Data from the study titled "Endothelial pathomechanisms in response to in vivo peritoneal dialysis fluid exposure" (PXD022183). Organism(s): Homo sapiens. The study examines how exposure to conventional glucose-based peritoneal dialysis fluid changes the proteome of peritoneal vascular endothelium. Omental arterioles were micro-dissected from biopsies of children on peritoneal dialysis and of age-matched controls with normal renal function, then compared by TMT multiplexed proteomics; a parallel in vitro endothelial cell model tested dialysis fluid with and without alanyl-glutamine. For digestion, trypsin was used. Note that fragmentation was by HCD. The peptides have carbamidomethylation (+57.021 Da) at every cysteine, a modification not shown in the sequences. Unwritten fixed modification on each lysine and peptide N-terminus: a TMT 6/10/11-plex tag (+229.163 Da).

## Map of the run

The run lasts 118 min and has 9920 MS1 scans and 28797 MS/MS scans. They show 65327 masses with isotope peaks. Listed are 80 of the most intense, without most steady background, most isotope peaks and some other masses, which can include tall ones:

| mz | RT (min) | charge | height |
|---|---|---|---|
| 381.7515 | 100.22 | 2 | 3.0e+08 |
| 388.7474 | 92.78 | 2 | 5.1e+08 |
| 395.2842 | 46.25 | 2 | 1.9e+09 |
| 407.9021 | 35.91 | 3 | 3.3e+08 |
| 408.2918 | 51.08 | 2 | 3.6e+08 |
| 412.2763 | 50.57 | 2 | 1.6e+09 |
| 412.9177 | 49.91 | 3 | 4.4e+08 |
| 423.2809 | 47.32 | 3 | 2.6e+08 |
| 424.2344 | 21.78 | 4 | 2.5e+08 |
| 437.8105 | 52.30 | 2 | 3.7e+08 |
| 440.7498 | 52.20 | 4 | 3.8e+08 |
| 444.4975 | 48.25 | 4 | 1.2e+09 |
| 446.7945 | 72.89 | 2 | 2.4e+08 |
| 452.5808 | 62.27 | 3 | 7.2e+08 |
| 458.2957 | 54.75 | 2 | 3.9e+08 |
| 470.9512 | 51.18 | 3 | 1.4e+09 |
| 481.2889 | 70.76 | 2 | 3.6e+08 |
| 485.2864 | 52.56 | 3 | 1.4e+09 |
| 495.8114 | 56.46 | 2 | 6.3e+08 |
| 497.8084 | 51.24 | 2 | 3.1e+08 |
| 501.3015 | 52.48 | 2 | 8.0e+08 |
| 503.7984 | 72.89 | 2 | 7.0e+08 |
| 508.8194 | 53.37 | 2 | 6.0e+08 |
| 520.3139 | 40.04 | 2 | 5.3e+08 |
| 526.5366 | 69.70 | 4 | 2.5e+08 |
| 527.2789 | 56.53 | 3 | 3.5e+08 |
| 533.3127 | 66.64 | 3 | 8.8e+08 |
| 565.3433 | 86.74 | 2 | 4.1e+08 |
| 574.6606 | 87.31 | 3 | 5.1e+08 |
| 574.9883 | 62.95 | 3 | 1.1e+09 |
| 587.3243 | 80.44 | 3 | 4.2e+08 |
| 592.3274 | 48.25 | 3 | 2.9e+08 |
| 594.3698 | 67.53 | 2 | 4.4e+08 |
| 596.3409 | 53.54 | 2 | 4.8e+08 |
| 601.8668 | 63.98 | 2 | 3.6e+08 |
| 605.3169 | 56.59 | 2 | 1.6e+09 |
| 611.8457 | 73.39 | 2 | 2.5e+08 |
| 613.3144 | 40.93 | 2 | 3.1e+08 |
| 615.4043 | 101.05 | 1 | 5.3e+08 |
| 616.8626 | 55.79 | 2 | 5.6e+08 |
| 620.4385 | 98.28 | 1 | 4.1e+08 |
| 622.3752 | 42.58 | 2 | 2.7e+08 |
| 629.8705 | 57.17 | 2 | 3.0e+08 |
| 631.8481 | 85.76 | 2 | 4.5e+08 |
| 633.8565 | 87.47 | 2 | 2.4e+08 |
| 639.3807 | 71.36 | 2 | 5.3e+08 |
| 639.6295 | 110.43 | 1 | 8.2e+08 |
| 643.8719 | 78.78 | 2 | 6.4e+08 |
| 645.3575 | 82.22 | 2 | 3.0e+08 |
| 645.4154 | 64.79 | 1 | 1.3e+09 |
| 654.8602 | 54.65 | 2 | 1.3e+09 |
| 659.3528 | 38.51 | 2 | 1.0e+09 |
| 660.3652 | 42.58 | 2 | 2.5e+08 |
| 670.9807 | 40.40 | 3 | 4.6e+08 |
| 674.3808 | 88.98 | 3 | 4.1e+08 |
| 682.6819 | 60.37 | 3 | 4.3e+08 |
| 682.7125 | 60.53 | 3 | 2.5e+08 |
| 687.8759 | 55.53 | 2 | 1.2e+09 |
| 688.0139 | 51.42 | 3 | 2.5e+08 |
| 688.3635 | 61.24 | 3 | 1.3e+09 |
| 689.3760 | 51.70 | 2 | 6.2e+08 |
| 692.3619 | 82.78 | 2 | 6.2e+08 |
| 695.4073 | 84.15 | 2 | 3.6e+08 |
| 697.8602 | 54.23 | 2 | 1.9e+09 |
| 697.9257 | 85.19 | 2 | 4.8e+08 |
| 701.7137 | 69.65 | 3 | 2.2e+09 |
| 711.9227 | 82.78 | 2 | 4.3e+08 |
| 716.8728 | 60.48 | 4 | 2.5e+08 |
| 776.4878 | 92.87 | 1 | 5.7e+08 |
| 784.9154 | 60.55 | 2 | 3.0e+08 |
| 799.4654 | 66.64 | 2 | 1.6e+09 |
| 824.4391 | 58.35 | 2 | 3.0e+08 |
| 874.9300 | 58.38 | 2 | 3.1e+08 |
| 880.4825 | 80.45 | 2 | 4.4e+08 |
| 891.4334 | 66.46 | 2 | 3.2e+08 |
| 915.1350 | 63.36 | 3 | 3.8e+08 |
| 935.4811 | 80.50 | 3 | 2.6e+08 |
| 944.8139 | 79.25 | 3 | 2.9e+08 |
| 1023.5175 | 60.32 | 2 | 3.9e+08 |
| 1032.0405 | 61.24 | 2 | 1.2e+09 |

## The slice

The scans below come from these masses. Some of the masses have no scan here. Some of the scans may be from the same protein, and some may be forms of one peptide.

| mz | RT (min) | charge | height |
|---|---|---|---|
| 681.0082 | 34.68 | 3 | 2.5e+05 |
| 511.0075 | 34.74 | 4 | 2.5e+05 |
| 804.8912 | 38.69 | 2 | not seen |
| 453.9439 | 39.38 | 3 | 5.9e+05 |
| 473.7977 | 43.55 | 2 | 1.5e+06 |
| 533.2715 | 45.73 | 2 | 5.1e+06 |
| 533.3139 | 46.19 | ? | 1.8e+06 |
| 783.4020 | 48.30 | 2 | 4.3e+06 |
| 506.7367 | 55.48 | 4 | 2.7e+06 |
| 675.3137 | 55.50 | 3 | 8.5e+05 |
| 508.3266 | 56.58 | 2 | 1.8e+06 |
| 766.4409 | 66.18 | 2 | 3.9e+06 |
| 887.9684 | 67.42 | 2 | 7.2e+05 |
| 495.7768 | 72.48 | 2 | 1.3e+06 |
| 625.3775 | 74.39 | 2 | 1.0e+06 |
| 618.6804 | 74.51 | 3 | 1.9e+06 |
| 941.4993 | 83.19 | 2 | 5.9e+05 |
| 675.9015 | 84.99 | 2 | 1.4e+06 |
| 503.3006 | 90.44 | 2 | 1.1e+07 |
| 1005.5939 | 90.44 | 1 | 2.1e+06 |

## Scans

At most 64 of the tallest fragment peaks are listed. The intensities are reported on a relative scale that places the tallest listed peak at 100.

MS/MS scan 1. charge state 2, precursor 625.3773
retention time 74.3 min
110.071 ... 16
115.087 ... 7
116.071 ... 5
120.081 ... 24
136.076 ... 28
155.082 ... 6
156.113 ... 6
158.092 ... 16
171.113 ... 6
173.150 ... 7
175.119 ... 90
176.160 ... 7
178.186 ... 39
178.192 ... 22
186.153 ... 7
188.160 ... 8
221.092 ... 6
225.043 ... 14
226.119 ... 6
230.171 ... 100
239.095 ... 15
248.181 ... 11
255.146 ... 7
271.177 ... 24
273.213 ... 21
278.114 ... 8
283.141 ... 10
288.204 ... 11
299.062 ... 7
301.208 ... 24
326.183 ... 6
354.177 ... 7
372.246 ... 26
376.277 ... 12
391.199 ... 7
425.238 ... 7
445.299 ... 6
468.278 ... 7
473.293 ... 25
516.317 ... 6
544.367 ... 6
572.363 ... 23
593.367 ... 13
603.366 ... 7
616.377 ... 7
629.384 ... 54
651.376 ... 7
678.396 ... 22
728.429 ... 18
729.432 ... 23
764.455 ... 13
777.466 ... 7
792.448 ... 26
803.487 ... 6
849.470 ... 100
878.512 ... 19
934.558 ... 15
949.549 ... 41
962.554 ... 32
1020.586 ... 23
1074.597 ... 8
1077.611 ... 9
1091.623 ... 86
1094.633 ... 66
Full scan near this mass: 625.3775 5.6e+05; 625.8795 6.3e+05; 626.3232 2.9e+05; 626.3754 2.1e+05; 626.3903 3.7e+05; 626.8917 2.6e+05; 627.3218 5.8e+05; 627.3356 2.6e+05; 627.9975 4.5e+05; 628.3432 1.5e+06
Interpreted peaks: 175.119 is y1 +R, 288.204 is y2 +L, 678.396 is y6, 777.466 is y7 +V, 878.512 is y8 +T, 949.549 is y9 +A, 301.208 is b1 +A, 372.246 is b2 +A, 473.293 is b3 +T, 572.363 is b4 +V, 629.384 is b5 +G, 792.448 is b6 +Y, 849.470 is b7 +G, 962.554 is b8 +I, 158.092 is y1-17, 271.177 is y2-17, 273.213 is a1, 445.299 is a3, 544.367 is a4, 764.455 is a6, 934.558 is a8, 616.377 is precursor-18^2, 171.113 is int. GI, 221.092 is int. GY, 278.114 is int. GYG, 391.199 is int. GYGI, 136.076 is imm Y, 230.171 is tag ion
Putative peptide: AATVGYGILR [0.99]
Protein: Isoaspartyl peptidase/L-asparaginase (ASRGL1, Q7L266)

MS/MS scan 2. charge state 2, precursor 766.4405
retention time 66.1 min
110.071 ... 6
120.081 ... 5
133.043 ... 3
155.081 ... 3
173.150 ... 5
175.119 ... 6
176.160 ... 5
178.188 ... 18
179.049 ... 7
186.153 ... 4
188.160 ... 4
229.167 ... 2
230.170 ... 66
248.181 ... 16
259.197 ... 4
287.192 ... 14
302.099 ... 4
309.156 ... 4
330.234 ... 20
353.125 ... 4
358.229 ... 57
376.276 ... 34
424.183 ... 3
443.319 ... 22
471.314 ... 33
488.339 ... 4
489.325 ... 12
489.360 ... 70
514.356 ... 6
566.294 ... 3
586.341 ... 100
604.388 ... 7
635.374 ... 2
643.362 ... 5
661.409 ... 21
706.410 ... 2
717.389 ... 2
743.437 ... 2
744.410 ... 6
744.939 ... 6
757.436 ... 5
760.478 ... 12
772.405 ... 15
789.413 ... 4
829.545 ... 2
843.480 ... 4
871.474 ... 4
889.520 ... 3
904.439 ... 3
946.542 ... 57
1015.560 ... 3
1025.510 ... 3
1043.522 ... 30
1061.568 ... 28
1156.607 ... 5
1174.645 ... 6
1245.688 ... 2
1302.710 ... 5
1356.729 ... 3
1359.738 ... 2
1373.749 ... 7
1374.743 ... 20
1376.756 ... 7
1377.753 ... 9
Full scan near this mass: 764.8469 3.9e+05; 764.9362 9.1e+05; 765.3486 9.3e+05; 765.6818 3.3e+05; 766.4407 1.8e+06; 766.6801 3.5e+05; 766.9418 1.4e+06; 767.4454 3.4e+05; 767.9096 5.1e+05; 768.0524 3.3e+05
Interpreted peaks: 376.276 is y1 +K, 489.360 is y2 +L, 604.388 is y3 +D, 661.409 is y4 +G, 760.478 is y5 +V, 889.520 is y6 +E, 946.542 is y7 +G, 1061.568 is y8 +N[Deamidated], 1174.645 is y9 +I, 1245.688 is y10 +A, 287.192 is b1 +G, 358.229 is b2 +A, 471.314 is b3 +I, 586.341 is b4 +N[Deamidated], 643.362 is b5 +G, 772.405 is b6 +E, 871.474 is b7 +V, 1043.522 is b9 +GD, 1156.607 is b10 +L, 1025.510 is b9-18, 259.197 is a1, 330.234 is a2, 443.319 is a3, 744.410 is a6, 843.480 is a7, 757.436 is precursor-18^2, 302.099 is int. N[Deamidated]GE, 230.170 is tag ion
Putative peptide: GAIN[Deamidated]GEVGDLK [0.99]
Protein: EMILIN-2 (EMILIN2, Q9BXX0)

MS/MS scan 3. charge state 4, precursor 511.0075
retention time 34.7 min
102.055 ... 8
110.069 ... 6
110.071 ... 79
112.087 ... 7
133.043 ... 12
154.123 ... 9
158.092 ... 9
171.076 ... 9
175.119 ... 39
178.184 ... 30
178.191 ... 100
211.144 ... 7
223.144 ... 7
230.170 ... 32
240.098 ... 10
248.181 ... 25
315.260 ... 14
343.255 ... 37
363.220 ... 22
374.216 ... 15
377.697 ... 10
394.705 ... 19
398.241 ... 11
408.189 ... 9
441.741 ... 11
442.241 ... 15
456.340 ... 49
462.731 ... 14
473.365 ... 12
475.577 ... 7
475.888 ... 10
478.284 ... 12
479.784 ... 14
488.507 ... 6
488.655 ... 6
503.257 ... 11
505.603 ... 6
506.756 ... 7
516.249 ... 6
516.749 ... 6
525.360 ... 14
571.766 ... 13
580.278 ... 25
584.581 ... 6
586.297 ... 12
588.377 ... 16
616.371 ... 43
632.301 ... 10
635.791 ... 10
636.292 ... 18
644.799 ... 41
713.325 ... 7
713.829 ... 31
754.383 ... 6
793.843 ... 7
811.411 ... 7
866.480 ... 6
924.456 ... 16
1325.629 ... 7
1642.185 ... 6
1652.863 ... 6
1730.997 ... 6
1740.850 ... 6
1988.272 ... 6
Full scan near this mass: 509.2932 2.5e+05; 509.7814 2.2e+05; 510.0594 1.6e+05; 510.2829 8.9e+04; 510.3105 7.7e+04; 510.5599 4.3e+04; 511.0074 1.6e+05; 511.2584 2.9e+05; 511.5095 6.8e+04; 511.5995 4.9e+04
Interpreted peaks: 175.119 is y1 +R, 374.216 is y3 +AQ, 503.257 is y4 +E, 632.301 is y5 +E, 394.705 is y6^2 +R, 516.249 is y8^2 +QD, 580.278 is y9^2 +Q, 644.799 is y10^2 +E, 713.325 is y11^2 +H, 475.888 is y11^3, 343.255 is b1 +I, 456.340 is b2 +L, 616.371 is b3 +C, 441.741 is b5^2 +HE, 158.092 is y1-17, 571.766 is y9-17^2, 635.791 is y10-18^2, 636.292 is y10-17^2, 315.260 is a1, 588.377 is a3, 506.756 is precursor-17^4, 102.055 is imm E, 110.071 is imm H, 112.087 is imm R-17, 133.043 is imm C(cam), 230.170 is tag ion, 516.749 is y8^2 iso1
Putative peptide: ILCHEQQDREEAQR [0.99]
Protein: Serine/threonine-protein kinase 16 (STK16, O75716)

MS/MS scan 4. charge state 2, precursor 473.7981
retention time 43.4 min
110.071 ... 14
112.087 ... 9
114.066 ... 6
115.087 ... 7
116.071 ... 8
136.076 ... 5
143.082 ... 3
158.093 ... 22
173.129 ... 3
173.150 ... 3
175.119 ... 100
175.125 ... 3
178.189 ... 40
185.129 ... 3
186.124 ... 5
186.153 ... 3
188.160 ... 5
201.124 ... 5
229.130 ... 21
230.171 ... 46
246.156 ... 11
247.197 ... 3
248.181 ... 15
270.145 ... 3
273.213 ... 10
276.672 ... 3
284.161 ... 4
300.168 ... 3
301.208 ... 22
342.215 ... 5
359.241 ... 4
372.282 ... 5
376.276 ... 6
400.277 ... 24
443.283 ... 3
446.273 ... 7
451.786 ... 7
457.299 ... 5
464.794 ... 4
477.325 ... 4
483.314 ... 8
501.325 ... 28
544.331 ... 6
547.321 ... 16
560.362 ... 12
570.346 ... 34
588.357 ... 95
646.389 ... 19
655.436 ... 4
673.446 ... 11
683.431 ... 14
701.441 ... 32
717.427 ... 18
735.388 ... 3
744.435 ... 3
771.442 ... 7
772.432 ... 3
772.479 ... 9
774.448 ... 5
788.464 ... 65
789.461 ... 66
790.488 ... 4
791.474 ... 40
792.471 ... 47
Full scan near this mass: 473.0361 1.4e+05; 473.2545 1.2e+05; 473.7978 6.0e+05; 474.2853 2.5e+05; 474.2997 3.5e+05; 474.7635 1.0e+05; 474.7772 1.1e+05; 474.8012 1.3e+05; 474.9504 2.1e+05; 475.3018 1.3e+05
Interpreted peaks: 175.119 is y1 +R, 246.156 is y2 +A, 359.241 is y3 +I, 446.273 is y4 +S, 547.321 is y5 +T, 646.389 is y6 +V, 301.208 is b1 +A, 400.277 is b2 +V, 501.325 is b3 +T, 588.357 is b4 +S, 701.441 is b5 +I, 772.479 is b6 +A, 158.093 is y1-17, 229.130 is y2-17, 342.215 is y3-17, 483.314 is b3-18, 570.346 is b4-18, 683.431 is b5-18, 273.213 is a1, 372.282 is a2, 560.362 is a4, 673.446 is a5, 464.794 is precursor-18^2, 173.129 is int. VT-28, 185.129 is int. IA, 201.124 is int. VT, 112.087 is imm R-17, 230.171 is tag ion
Putative peptide: AVTSIAR [0.99]
Protein: Dihydropyrimidine dehydrogenase [NADP(+)] (DPYD, Q12882)

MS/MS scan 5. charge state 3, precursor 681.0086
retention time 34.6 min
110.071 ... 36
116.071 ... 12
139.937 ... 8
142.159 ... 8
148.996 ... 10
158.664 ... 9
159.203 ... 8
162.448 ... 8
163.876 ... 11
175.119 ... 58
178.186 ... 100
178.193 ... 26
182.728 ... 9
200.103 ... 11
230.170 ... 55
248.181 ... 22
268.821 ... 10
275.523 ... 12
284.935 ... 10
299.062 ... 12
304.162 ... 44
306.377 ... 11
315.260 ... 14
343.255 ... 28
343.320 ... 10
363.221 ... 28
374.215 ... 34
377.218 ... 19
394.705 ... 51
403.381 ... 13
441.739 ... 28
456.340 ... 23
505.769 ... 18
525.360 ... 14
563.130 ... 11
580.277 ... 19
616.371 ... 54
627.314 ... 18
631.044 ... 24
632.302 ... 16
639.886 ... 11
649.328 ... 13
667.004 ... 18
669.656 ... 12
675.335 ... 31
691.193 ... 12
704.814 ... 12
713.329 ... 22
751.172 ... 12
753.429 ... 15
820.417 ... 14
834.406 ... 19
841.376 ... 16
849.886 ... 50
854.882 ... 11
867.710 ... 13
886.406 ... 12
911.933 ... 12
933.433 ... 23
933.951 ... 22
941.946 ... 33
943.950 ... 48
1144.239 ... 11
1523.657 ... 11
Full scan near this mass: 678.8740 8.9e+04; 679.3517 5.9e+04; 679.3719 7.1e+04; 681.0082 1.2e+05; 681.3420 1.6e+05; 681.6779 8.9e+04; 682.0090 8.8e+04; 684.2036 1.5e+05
The same neutral mass as scan 3, at another charge and at about the same time. The peaks in common include that scan's b3, b5^2, y1, y3, y5, y6^2, y9^2 and y11^2.
Interpreted peaks: 175.119 is y1 +R, 374.215 is y3 +AQ, 632.302 is y5 +EE, 394.705 is y6^2 +R, 580.277 is y9^2 +QQD, 713.329 is y11^2 +HE, 849.886 is y13^2 +LC, 343.255 is b1 +I, 456.340 is b2 +L, 616.371 is b3 +C, 753.429 is b4 +H, 377.218 is b4^2, 441.739 is b5^2 +E, 505.769 is b6^2 +Q, 627.314 is b8^2 +QD, 834.406 is b11^2 +REE, 933.951 is b13^2 +AQ, 886.406 is y7-17, 704.814 is y11-17^2, 841.376 is y13-17^2, 315.260 is a1, 675.335 is precursor-17^3, 200.103 is int. AQ, 110.071 is imm H, 230.170 is tag ion
Putative peptide: ILCHEQQDREEAQR [0.99]
Protein: Serine/threonine-protein kinase 16 (STK16, O75716)

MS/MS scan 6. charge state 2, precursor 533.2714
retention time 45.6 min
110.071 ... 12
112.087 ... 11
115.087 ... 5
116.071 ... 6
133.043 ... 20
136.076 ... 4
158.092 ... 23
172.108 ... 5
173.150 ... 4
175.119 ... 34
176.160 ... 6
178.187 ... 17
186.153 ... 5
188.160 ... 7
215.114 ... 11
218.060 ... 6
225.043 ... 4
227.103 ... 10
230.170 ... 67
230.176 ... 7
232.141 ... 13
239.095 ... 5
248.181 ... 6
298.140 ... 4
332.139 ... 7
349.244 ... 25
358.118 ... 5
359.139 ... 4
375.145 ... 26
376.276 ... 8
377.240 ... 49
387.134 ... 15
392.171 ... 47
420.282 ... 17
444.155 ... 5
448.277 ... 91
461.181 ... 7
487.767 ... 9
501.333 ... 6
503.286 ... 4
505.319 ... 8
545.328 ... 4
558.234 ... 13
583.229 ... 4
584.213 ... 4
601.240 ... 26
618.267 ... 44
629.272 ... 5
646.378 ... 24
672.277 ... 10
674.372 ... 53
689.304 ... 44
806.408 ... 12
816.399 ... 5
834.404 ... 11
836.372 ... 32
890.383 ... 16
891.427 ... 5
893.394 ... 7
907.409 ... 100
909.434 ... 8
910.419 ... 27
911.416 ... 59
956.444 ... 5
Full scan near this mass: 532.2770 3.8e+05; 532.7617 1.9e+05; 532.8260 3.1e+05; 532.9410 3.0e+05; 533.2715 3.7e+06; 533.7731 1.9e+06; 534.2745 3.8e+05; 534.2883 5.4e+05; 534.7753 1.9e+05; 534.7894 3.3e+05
Interpreted peaks: 175.119 is y1 +R, 232.141 is y2 +G, 392.171 is y3 +C, 618.267 is y5 +PE, 689.304 is y6 +A, 377.240 is b1 +F, 448.277 is b2 +A, 545.328 is b3 +P, 674.372 is b4 +E, 834.404 is b5 +C, 891.427 is b6 +G, 158.092 is y1-17, 215.114 is y2-17, 375.145 is y3-17, 601.240 is y5-17, 672.277 is y6-17, 816.399 is b5-18, 349.244 is a1, 420.282 is a2, 646.378 is a4, 806.408 is a5, 218.060 is int. CG, 227.103 is int. PE, 298.140 is int. APE, 387.134 is int. PEC, 444.155 is int. PECG, 112.087 is imm R-17, 133.043 is imm C(cam), 230.170 is tag ion
Putative peptide: FAPECGR [0.99]
Protein: PDZ and LIM domain protein 5 (PDLIM5, Q96HC4)

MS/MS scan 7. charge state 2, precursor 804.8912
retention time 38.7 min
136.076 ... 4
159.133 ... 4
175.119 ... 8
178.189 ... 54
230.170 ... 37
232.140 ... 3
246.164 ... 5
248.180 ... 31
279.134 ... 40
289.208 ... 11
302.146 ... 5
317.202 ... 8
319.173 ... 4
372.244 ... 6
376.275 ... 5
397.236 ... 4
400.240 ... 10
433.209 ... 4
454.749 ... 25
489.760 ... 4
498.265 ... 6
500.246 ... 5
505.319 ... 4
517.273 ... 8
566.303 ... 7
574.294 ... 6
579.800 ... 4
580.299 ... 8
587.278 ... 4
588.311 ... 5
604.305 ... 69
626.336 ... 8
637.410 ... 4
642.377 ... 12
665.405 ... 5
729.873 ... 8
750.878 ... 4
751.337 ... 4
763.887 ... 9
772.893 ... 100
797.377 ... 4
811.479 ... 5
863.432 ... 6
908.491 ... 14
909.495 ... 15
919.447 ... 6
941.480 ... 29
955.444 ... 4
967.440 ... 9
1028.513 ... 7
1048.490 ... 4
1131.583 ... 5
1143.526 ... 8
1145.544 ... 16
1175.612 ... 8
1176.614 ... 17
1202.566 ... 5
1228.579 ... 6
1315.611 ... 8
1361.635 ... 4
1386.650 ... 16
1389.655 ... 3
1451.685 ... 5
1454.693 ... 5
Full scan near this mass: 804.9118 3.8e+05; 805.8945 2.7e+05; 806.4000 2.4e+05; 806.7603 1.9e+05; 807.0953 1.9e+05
Interpreted peaks: 175.119 is y1 +R, 232.140 is y2 +G, 319.173 is y3 +S, 517.273 is y5 +PT, 604.305 is y6 +S, 919.447 is y9 +SLD, 1048.490 is y10 +E, 1145.544 is y11 +P, 317.202 is b1 +S, 302.146 is y3-17, 500.246 is y5-17, 587.278 is y6-17, 1228.579 is y12-64, 400.240 is b2-64, 626.336 is b4-64, 941.480 is b7-64, 1028.513 is b8-64, 289.208 is a1, 772.893 is precursor-64^2, 230.170 is tag ion
Putative peptide: SM[Oxidation]PESLDSPTSGR [0.95]
Protein: PDZ and LIM domain protein 5 (PDLIM5, Q96HC4)

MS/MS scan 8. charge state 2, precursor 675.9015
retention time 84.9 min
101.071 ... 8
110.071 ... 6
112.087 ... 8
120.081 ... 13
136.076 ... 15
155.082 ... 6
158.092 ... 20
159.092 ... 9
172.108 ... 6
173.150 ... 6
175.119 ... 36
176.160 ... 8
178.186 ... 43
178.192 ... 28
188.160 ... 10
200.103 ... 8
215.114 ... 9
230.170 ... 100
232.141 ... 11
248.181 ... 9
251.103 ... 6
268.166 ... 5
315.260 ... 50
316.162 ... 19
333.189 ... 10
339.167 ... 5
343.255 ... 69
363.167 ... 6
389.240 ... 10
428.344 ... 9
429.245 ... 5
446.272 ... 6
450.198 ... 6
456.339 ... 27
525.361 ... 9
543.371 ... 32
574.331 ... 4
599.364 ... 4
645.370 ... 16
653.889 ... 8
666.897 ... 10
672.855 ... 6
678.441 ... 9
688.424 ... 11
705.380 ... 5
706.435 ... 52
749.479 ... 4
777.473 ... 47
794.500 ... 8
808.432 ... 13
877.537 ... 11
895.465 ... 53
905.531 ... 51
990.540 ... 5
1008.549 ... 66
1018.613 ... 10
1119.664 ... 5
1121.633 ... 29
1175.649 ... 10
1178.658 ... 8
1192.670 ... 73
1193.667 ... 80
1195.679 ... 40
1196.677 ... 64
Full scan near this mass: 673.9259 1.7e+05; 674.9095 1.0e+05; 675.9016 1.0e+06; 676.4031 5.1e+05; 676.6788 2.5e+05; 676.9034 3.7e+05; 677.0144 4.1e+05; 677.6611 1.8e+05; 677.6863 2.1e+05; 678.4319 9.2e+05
Interpreted peaks: 175.119 is y1 +R, 232.141 is y2 +G, 333.189 is y3 +T, 446.272 is y4 +L, 574.331 is y5 +Q, 645.370 is y6 +A, 808.432 is y7 +Y, 895.465 is y8 +S, 1008.549 is y9 +I, 343.255 is b1 +L, 456.339 is b2 +I, 543.371 is b3 +S, 706.435 is b4 +Y, 777.473 is b5 +A, 905.531 is b6 +Q, 1018.613 is b7 +L, 1119.664 is b8 +T, 158.092 is y1-17, 215.114 is y2-17, 316.162 is y3-17, 429.245 is y4-17, 990.540 is y9-18, 525.361 is b3-18, 688.424 is b4-18, 315.260 is a1, 428.344 is a2, 678.441 is a4, 749.479 is a5, 877.537 is a6, 666.897 is precursor-18^2, 172.108 is int. AQ-28, 200.103 is int. AQ, 251.103 is int. SY, 363.167 is int. YAQ, 450.198 is int. SYAQ, 101.071 is imm Q, 112.087 is imm R-17, 136.076 is imm Y, 230.170 is tag ion
Putative peptide: LISYAQLTGR [0.99]
Protein: von Willebrand factor A domain-containing protein 5A (VWA5A, O00534)

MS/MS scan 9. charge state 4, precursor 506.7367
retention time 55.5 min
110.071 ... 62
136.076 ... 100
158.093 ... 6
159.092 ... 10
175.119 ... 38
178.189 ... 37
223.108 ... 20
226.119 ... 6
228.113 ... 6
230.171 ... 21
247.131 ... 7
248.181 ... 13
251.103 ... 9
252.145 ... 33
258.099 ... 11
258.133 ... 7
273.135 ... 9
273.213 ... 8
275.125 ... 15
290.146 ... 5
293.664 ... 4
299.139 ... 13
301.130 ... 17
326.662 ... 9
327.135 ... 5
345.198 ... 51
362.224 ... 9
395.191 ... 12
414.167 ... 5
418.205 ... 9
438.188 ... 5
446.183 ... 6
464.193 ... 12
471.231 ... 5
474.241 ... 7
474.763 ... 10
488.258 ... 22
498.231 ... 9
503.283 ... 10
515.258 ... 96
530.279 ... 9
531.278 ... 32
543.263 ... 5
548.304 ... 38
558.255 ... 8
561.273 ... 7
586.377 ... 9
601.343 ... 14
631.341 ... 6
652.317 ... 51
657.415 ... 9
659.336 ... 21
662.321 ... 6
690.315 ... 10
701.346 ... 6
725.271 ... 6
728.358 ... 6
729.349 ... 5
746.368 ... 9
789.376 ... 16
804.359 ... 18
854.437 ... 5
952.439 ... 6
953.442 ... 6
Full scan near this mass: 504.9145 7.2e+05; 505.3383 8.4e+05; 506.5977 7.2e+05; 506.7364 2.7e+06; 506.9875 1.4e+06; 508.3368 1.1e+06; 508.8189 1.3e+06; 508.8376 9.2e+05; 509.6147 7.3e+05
Interpreted peaks: 175.119 is y1 +R, 290.146 is y2 +D, 418.205 is y3 +Q, 515.258 is y4 +P, 258.133 is y4^2, 652.317 is y5 +H, 326.662 is y5^2, 789.376 is y6 +H, 395.191 is y6^2, 952.439 is y7 +Y, 558.255 is y8^2 +Y, 345.198 is b1 +D, 531.278 is b2 +W, 659.336 is b3 +Q, 746.368 is b4 +S, 158.093 is y1-17, 498.231 is y4-17, 728.358 is b4-18, 503.283 is a2, 631.341 is a3, 223.108 is int. SY-28, 226.119 is int. PQ, 247.131 is int. HH-28, 251.103 is int. SY, 273.135 is int. YH-28, 275.125 is int. HH, 299.139 is int. YY-28, 301.130 is int. YH, 327.135 is int. YY, 414.167 is int. SYY, 438.188 is int. YHH, 464.193 is int. YYH, 110.071 is imm H, 136.076 is imm Y, 159.092 is imm W, 230.171 is tag ion, 953.442 is y7 iso1
Putative peptide: DWQSYYYHHPQDR [0.99]
Protein: Heterogeneous nuclear ribonucleoprotein U-like protein 2 (HNRNPUL2, Q1KMD3)

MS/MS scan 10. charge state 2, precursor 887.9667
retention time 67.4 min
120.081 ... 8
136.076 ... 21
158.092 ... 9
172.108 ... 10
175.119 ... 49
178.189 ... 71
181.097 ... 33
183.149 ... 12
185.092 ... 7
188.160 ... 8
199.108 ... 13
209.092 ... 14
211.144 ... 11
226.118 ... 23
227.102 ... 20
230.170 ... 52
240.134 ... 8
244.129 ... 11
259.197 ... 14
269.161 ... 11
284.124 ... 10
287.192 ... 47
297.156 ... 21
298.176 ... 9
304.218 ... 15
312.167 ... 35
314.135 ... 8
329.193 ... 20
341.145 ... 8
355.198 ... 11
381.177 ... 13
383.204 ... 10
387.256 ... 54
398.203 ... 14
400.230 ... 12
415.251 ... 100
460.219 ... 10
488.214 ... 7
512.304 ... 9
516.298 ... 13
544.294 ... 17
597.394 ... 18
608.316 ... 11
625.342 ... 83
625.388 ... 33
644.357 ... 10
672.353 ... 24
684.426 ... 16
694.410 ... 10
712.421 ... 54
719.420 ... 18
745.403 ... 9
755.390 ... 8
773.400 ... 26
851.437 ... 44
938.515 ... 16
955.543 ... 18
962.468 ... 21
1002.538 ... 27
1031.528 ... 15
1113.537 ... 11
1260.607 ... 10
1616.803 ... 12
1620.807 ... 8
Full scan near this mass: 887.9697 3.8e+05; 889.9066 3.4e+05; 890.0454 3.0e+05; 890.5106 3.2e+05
Interpreted peaks: 175.119 is y1 +R, 719.420 is y6, 1002.538 is y9 +PGE, 287.192 is b1 +G, 415.251 is b2 +Q, 544.294 is b3 +E, 672.353 is b4 +Q, 773.400 is b5 +T, 1113.537 is b9, 1260.607 is b10 +F, 158.092 is y1-17, 755.390 is b5-18, 259.197 is a1, 387.256 is a2, 516.298 is a3, 644.357 is a4, 745.403 is a5, 284.124 is int. PGE, 341.145 is int. PGEG, 488.214 is int. PGEGF, 120.081 is imm F, 230.170 is tag ion
Putative peptide: GQEQTPGEGFIQVR [0.99]
Protein: Gap junction alpha-5 protein (GJA5, P36382)

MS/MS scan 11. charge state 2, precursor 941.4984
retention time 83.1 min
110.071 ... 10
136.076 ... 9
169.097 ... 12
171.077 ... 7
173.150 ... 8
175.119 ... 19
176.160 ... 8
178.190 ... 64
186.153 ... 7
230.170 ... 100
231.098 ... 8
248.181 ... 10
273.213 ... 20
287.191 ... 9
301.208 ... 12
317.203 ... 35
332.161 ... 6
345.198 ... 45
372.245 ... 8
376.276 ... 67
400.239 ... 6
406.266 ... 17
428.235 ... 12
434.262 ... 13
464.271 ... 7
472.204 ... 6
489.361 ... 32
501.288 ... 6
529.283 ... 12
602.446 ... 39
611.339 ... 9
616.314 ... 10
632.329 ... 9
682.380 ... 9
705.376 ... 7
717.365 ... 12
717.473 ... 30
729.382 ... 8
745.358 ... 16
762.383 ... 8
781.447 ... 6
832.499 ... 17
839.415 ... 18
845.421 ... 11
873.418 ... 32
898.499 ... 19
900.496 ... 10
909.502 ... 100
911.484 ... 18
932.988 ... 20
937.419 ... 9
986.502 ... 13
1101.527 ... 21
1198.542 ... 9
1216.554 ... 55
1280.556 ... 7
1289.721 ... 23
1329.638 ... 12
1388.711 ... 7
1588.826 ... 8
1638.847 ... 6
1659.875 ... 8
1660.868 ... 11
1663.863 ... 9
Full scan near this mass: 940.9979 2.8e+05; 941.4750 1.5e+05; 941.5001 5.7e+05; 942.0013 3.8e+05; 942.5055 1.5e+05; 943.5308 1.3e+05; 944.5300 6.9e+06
Interpreted peaks: 376.276 is y1 +K, 489.361 is y2 +L, 602.446 is y3 +I, 717.473 is y4 +D, 832.499 is y5 +D, 1289.721 is y9, 345.198 is b1 +D, 937.419 is b6, 1280.556 is b9 +LDD, 428.235 is b2-64, 529.283 is b3-64, 616.314 is b4-64, 745.358 is b5-64, 873.418 is b6-64, 986.502 is b7-64, 1101.527 is b8-64, 1216.554 is b9-64, 1329.638 is b10-64, 317.203 is a1, 909.502 is precursor-64^2, 932.988 is precursor-17^2, 472.204 is int. QLDD, 230.170 is tag ion
Putative peptide: DM[Oxidation]TSEQLDDILK [0.99]
Protein: Sodium/potassium-transporting ATPase subunit alpha-1 (ATP1A1, P05023)

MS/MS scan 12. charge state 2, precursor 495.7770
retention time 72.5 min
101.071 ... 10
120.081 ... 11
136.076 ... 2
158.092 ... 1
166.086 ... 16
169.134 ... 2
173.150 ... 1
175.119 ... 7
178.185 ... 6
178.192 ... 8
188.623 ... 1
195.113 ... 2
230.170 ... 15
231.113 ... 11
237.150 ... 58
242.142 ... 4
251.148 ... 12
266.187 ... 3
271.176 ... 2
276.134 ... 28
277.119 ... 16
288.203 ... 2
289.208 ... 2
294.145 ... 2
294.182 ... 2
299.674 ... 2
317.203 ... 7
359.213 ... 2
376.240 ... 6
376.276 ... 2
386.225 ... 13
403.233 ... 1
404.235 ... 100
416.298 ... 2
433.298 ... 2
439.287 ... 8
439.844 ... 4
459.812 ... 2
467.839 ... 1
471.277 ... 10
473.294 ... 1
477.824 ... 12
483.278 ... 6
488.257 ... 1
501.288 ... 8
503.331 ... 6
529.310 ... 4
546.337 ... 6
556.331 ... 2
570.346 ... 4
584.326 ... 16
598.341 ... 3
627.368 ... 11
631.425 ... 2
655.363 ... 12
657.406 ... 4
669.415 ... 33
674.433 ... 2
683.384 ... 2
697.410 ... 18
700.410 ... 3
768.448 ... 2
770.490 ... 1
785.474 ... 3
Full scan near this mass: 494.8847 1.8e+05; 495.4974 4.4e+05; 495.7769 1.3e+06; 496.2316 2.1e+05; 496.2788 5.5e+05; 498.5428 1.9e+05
Interpreted peaks: 166.086 is y1 +F, 294.145 is y2 +Q, 317.203 is b1 +S, 404.235 is b2 +S, 501.288 is b3 +P, 598.341 is b4 +P, 697.410 is b5 +V, 276.134 is y2-18, 277.119 is y2-17, 386.225 is b2-18, 483.278 is b3-18, 289.208 is a1, 376.240 is a2, 473.294 is a3, 570.346 is a4, 669.415 is a5, 294.182 is int. PPV, 101.071 is imm Q, 120.081 is imm F, 230.170 is tag ion
Putative peptide: SSPPVQF [0.99]
Protein: AP-2 complex subunit alpha-1 (AP2A1, O95782)

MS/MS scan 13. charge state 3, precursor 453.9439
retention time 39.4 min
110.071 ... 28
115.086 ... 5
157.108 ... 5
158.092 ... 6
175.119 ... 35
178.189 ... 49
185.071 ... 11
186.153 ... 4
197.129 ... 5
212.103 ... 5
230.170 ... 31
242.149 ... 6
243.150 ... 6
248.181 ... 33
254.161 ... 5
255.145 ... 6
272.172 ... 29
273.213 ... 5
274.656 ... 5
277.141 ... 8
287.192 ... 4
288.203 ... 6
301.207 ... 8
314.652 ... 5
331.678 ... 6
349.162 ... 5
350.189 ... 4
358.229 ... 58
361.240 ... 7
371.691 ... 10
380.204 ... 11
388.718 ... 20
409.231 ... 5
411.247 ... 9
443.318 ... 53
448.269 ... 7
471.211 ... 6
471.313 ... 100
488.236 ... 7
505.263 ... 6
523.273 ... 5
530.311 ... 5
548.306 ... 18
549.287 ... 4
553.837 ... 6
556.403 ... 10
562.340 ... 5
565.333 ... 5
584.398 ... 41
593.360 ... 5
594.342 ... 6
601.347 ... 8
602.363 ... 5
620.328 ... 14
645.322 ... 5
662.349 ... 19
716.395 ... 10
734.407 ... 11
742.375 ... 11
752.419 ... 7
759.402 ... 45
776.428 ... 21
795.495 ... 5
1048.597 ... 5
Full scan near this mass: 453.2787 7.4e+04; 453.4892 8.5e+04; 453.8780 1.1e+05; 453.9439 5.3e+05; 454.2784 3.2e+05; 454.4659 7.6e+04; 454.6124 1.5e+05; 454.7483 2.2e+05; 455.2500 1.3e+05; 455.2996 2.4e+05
Interpreted peaks: 175.119 is y1 +R, 272.172 is y2 +P, 565.333 is y4 +HR, 776.428 is y6 +PN, 388.718 is y6^2, 530.311 is y9^2 +GLL, 301.207 is b1 +A, 358.229 is b2 +G, 471.313 is b3 +L, 584.398 is b4 +L, 795.495 is b6 +PN, 593.360 is b9^2 +HRP, 157.108 is y1-18, 158.092 is y1-17, 254.161 is y2-18, 255.145 is y2-17, 411.247 is y3-17, 548.306 is y4-17, 274.656 is y4-17^2, 662.349 is y5-17, 331.678 is y5-17^2, 759.402 is y6-17, 380.204 is y6-17^2, 273.213 is a1, 443.318 is a3, 556.403 is a4, 448.269 is precursor-17^3, 212.103 is int. PN, 349.162 is int. PNH, 505.263 is int. PNHR, 110.071 is imm H, 230.170 is tag ion
Putative peptide: AGLLPNHRPR [0.99]
Protein: Large ribosomal subunit protein mL66 (MRPS18A, Q9NVS2)

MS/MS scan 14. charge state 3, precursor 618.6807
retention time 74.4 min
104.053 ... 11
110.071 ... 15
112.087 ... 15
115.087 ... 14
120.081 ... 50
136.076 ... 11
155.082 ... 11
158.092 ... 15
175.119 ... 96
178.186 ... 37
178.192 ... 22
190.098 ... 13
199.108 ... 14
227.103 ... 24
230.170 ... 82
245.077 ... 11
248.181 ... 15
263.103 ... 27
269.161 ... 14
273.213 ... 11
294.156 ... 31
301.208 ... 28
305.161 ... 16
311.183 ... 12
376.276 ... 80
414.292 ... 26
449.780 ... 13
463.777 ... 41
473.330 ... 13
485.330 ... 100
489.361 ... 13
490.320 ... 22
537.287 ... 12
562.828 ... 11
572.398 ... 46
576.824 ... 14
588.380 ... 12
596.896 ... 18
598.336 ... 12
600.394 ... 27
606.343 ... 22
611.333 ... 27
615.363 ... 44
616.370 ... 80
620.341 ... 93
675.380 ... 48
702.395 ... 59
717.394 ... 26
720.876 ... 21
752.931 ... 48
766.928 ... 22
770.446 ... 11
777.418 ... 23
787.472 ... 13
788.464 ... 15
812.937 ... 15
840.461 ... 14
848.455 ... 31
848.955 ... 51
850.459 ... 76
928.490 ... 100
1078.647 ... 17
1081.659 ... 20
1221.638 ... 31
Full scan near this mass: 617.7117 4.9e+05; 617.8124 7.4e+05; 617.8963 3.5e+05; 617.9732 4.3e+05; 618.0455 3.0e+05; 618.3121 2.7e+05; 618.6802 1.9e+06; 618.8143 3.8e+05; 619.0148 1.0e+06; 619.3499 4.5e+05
Interpreted peaks: 175.119 is y1 +R, 615.363 is y5, 702.395 is y6 +S, 928.490 is y8 +PE, 720.876 is y13^2, 777.418 is y14^2 +L, 301.208 is b1 +A, 414.292 is b2 +L, 485.330 is b3 +A, 616.370 is b4 +M, 770.446 is b6 +PG, 463.777 is b7^2 +R, 576.824 is b9^2 +PE, 620.341 is b10^2 +S, 717.394 is b12^2 +PP, 766.928 is b13^2 +V, 840.461 is b14^2 +F, 158.092 is y1-17, 305.161 is y2-17, 598.336 is y5-17, 611.333 is b10-18^2, 273.213 is a1, 588.380 is a4, 155.082 is int. PG, 199.108 is int. PE-28, 227.103 is int. PE, 311.183 is int. PGR, 104.053 is imm M, 112.087 is imm R-17, 120.081 is imm F, 230.170 is tag ion
Putative peptide: ALAMPGRPESPPVFR [0.99]
Protein: KN motif and ankyrin repeat domain-containing protein 2 (KANK2, Q63ZY3)

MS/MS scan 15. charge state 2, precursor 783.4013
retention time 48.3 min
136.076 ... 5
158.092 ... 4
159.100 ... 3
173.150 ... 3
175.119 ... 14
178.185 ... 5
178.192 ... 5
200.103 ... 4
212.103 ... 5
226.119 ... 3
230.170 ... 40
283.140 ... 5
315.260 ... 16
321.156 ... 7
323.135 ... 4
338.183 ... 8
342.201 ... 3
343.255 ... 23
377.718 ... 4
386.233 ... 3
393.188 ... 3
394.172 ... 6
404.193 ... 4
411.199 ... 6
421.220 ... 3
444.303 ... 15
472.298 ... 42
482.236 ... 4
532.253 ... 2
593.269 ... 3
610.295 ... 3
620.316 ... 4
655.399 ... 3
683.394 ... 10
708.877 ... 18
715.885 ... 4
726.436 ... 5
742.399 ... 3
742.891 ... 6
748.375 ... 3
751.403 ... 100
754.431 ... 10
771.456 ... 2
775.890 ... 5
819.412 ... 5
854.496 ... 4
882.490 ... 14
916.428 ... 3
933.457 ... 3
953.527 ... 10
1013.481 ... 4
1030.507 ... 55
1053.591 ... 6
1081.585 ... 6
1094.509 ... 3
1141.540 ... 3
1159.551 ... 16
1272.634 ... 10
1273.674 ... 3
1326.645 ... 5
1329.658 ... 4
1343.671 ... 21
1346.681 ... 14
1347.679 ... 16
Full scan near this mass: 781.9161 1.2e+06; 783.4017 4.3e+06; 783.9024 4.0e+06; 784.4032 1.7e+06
Interpreted peaks: 175.119 is y1 +R, 338.183 is y2 +Y, 1094.509 is y9, 343.255 is b1 +L, 472.298 is b2 +E, 683.394 is b4 +PN, 754.431 is b5 +A, 882.490 is b6 +Q, 953.527 is b7 +A, 1081.585 is b8 +Q, 158.092 is y1-17, 321.156 is y2-17, 421.220 is y3-64, 620.316 is y5-64, 748.375 is y6-64, 819.412 is y7-64, 933.457 is y8-64, 1030.507 is y9-64, 1159.551 is y10-64, 315.260 is a1, 444.303 is a2, 655.399 is a4, 726.436 is a5, 854.496 is a6, 1053.591 is a8, 751.403 is precursor-64^2, 283.140 is int. PNA, 411.199 is int. PNAQ, 482.236 is int. PNAQA, 610.295 is int. PNAQAQ, 136.076 is imm Y, 230.170 is tag ion
Putative peptide: LEPNAQAQM[Oxidation]YR [0.99]
Protein: AP-2 complex subunit alpha-1 (AP2A1, O95782)

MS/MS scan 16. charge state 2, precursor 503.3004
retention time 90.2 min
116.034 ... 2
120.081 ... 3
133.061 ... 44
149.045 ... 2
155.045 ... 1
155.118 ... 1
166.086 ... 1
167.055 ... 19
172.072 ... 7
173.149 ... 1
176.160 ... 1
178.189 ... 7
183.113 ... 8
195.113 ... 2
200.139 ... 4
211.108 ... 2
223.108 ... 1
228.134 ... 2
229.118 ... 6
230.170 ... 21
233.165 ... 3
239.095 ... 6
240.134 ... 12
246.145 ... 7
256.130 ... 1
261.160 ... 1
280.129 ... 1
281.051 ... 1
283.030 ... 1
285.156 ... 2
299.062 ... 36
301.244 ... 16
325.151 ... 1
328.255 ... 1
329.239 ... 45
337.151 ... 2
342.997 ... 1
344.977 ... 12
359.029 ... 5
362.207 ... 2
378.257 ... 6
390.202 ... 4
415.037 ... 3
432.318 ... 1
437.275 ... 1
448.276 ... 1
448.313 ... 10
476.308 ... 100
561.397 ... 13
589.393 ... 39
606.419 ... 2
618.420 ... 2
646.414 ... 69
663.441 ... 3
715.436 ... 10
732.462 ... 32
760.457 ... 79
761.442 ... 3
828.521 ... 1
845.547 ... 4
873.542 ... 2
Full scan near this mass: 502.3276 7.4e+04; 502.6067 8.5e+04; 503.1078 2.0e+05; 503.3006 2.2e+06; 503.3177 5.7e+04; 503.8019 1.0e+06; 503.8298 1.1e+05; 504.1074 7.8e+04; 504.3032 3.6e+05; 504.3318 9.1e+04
Interpreted peaks: 133.061 is y1 +N, 246.145 is y2 +L, 329.239 is b1 +V, 476.308 is b2 +F, 589.393 is b3 +I, 646.414 is b4 +G, 760.457 is b5 +N, 873.542 is b6 +L, 116.034 is y1-17, 228.134 is y2-18, 229.118 is y2-17, 301.244 is a1, 448.313 is a2, 561.397 is a3, 618.420 is a4, 732.462 is a5, 845.547 is a6, 172.072 is int. GN, 233.165 is int. FI-28, 261.160 is int. FI, 285.156 is int. IGN, 120.081 is imm F, 230.170 is tag ion
Putative peptide: VFIGNLN [0.98]
Protein: RNA-binding protein Raly (RALY, Q9UKM9) (or a close relative)

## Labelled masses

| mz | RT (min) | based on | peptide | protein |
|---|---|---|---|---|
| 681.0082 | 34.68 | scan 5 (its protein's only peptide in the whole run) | ILCHEQQDREEAQR | STK16 (rests on one peptide) |
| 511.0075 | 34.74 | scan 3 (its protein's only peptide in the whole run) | ILCHEQQDREEAQR | STK16 (rests on one peptide) |
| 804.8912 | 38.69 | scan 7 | SM[Oxidation]PESLDSPTSGR | PDLIM5 |
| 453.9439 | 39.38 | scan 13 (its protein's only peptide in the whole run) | AGLLPNHRPR | MRPS18A (rests on one peptide) |
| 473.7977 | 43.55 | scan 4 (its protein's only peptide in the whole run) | AVTSIAR | DPYD (rests on one peptide) |
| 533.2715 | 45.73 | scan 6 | FAPECGR | PDLIM5 |
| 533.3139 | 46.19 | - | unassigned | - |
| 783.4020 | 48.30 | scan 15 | LEPNAQAQM[Oxidation]YR | AP2A1 |
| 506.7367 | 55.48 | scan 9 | DWQSYYYHHPQDR | HNRNPUL2 |
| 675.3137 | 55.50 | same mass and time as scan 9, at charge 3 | DWQSYYYHHPQDR | HNRNPUL2 |
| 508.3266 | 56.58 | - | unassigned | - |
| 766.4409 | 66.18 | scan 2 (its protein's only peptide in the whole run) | GAIN[Deamidated]GEVGDLK | EMILIN2 (rests on one peptide) |
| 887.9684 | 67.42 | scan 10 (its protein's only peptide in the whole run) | GQEQTPGEGFIQVR | GJA5 (rests on one peptide) |
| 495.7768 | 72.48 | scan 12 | SSPPVQF | AP2A1 |
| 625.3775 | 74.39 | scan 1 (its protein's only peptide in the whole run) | AATVGYGILR | ASRGL1 (rests on one peptide) |
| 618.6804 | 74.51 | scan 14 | ALAMPGRPESPPVFR | KANK2 |
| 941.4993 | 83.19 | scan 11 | DM[Oxidation]TSEQLDDILK | ATP1A1 |
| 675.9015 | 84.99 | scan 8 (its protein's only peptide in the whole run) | LISYAQLTGR | VWA5A (rests on one peptide) |
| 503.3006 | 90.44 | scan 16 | VFIGNLN | RALY (or a close relative) |
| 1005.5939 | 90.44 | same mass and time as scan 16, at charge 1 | VFIGNLN | RALY (or a close relative) |

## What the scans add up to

- Scans 6 and 7: 2 peptides of PDZ and LIM domain protein 5 (PDLIM5, Q96HC4). These scans cover residues 325-337 and 475-481 of its 596 residues.
- Scans 12 and 15: 2 peptides of AP-2 complex subunit alpha-1 (AP2A1, O95782). These scans cover residues 517-523 and 945-955 of its 977 residues.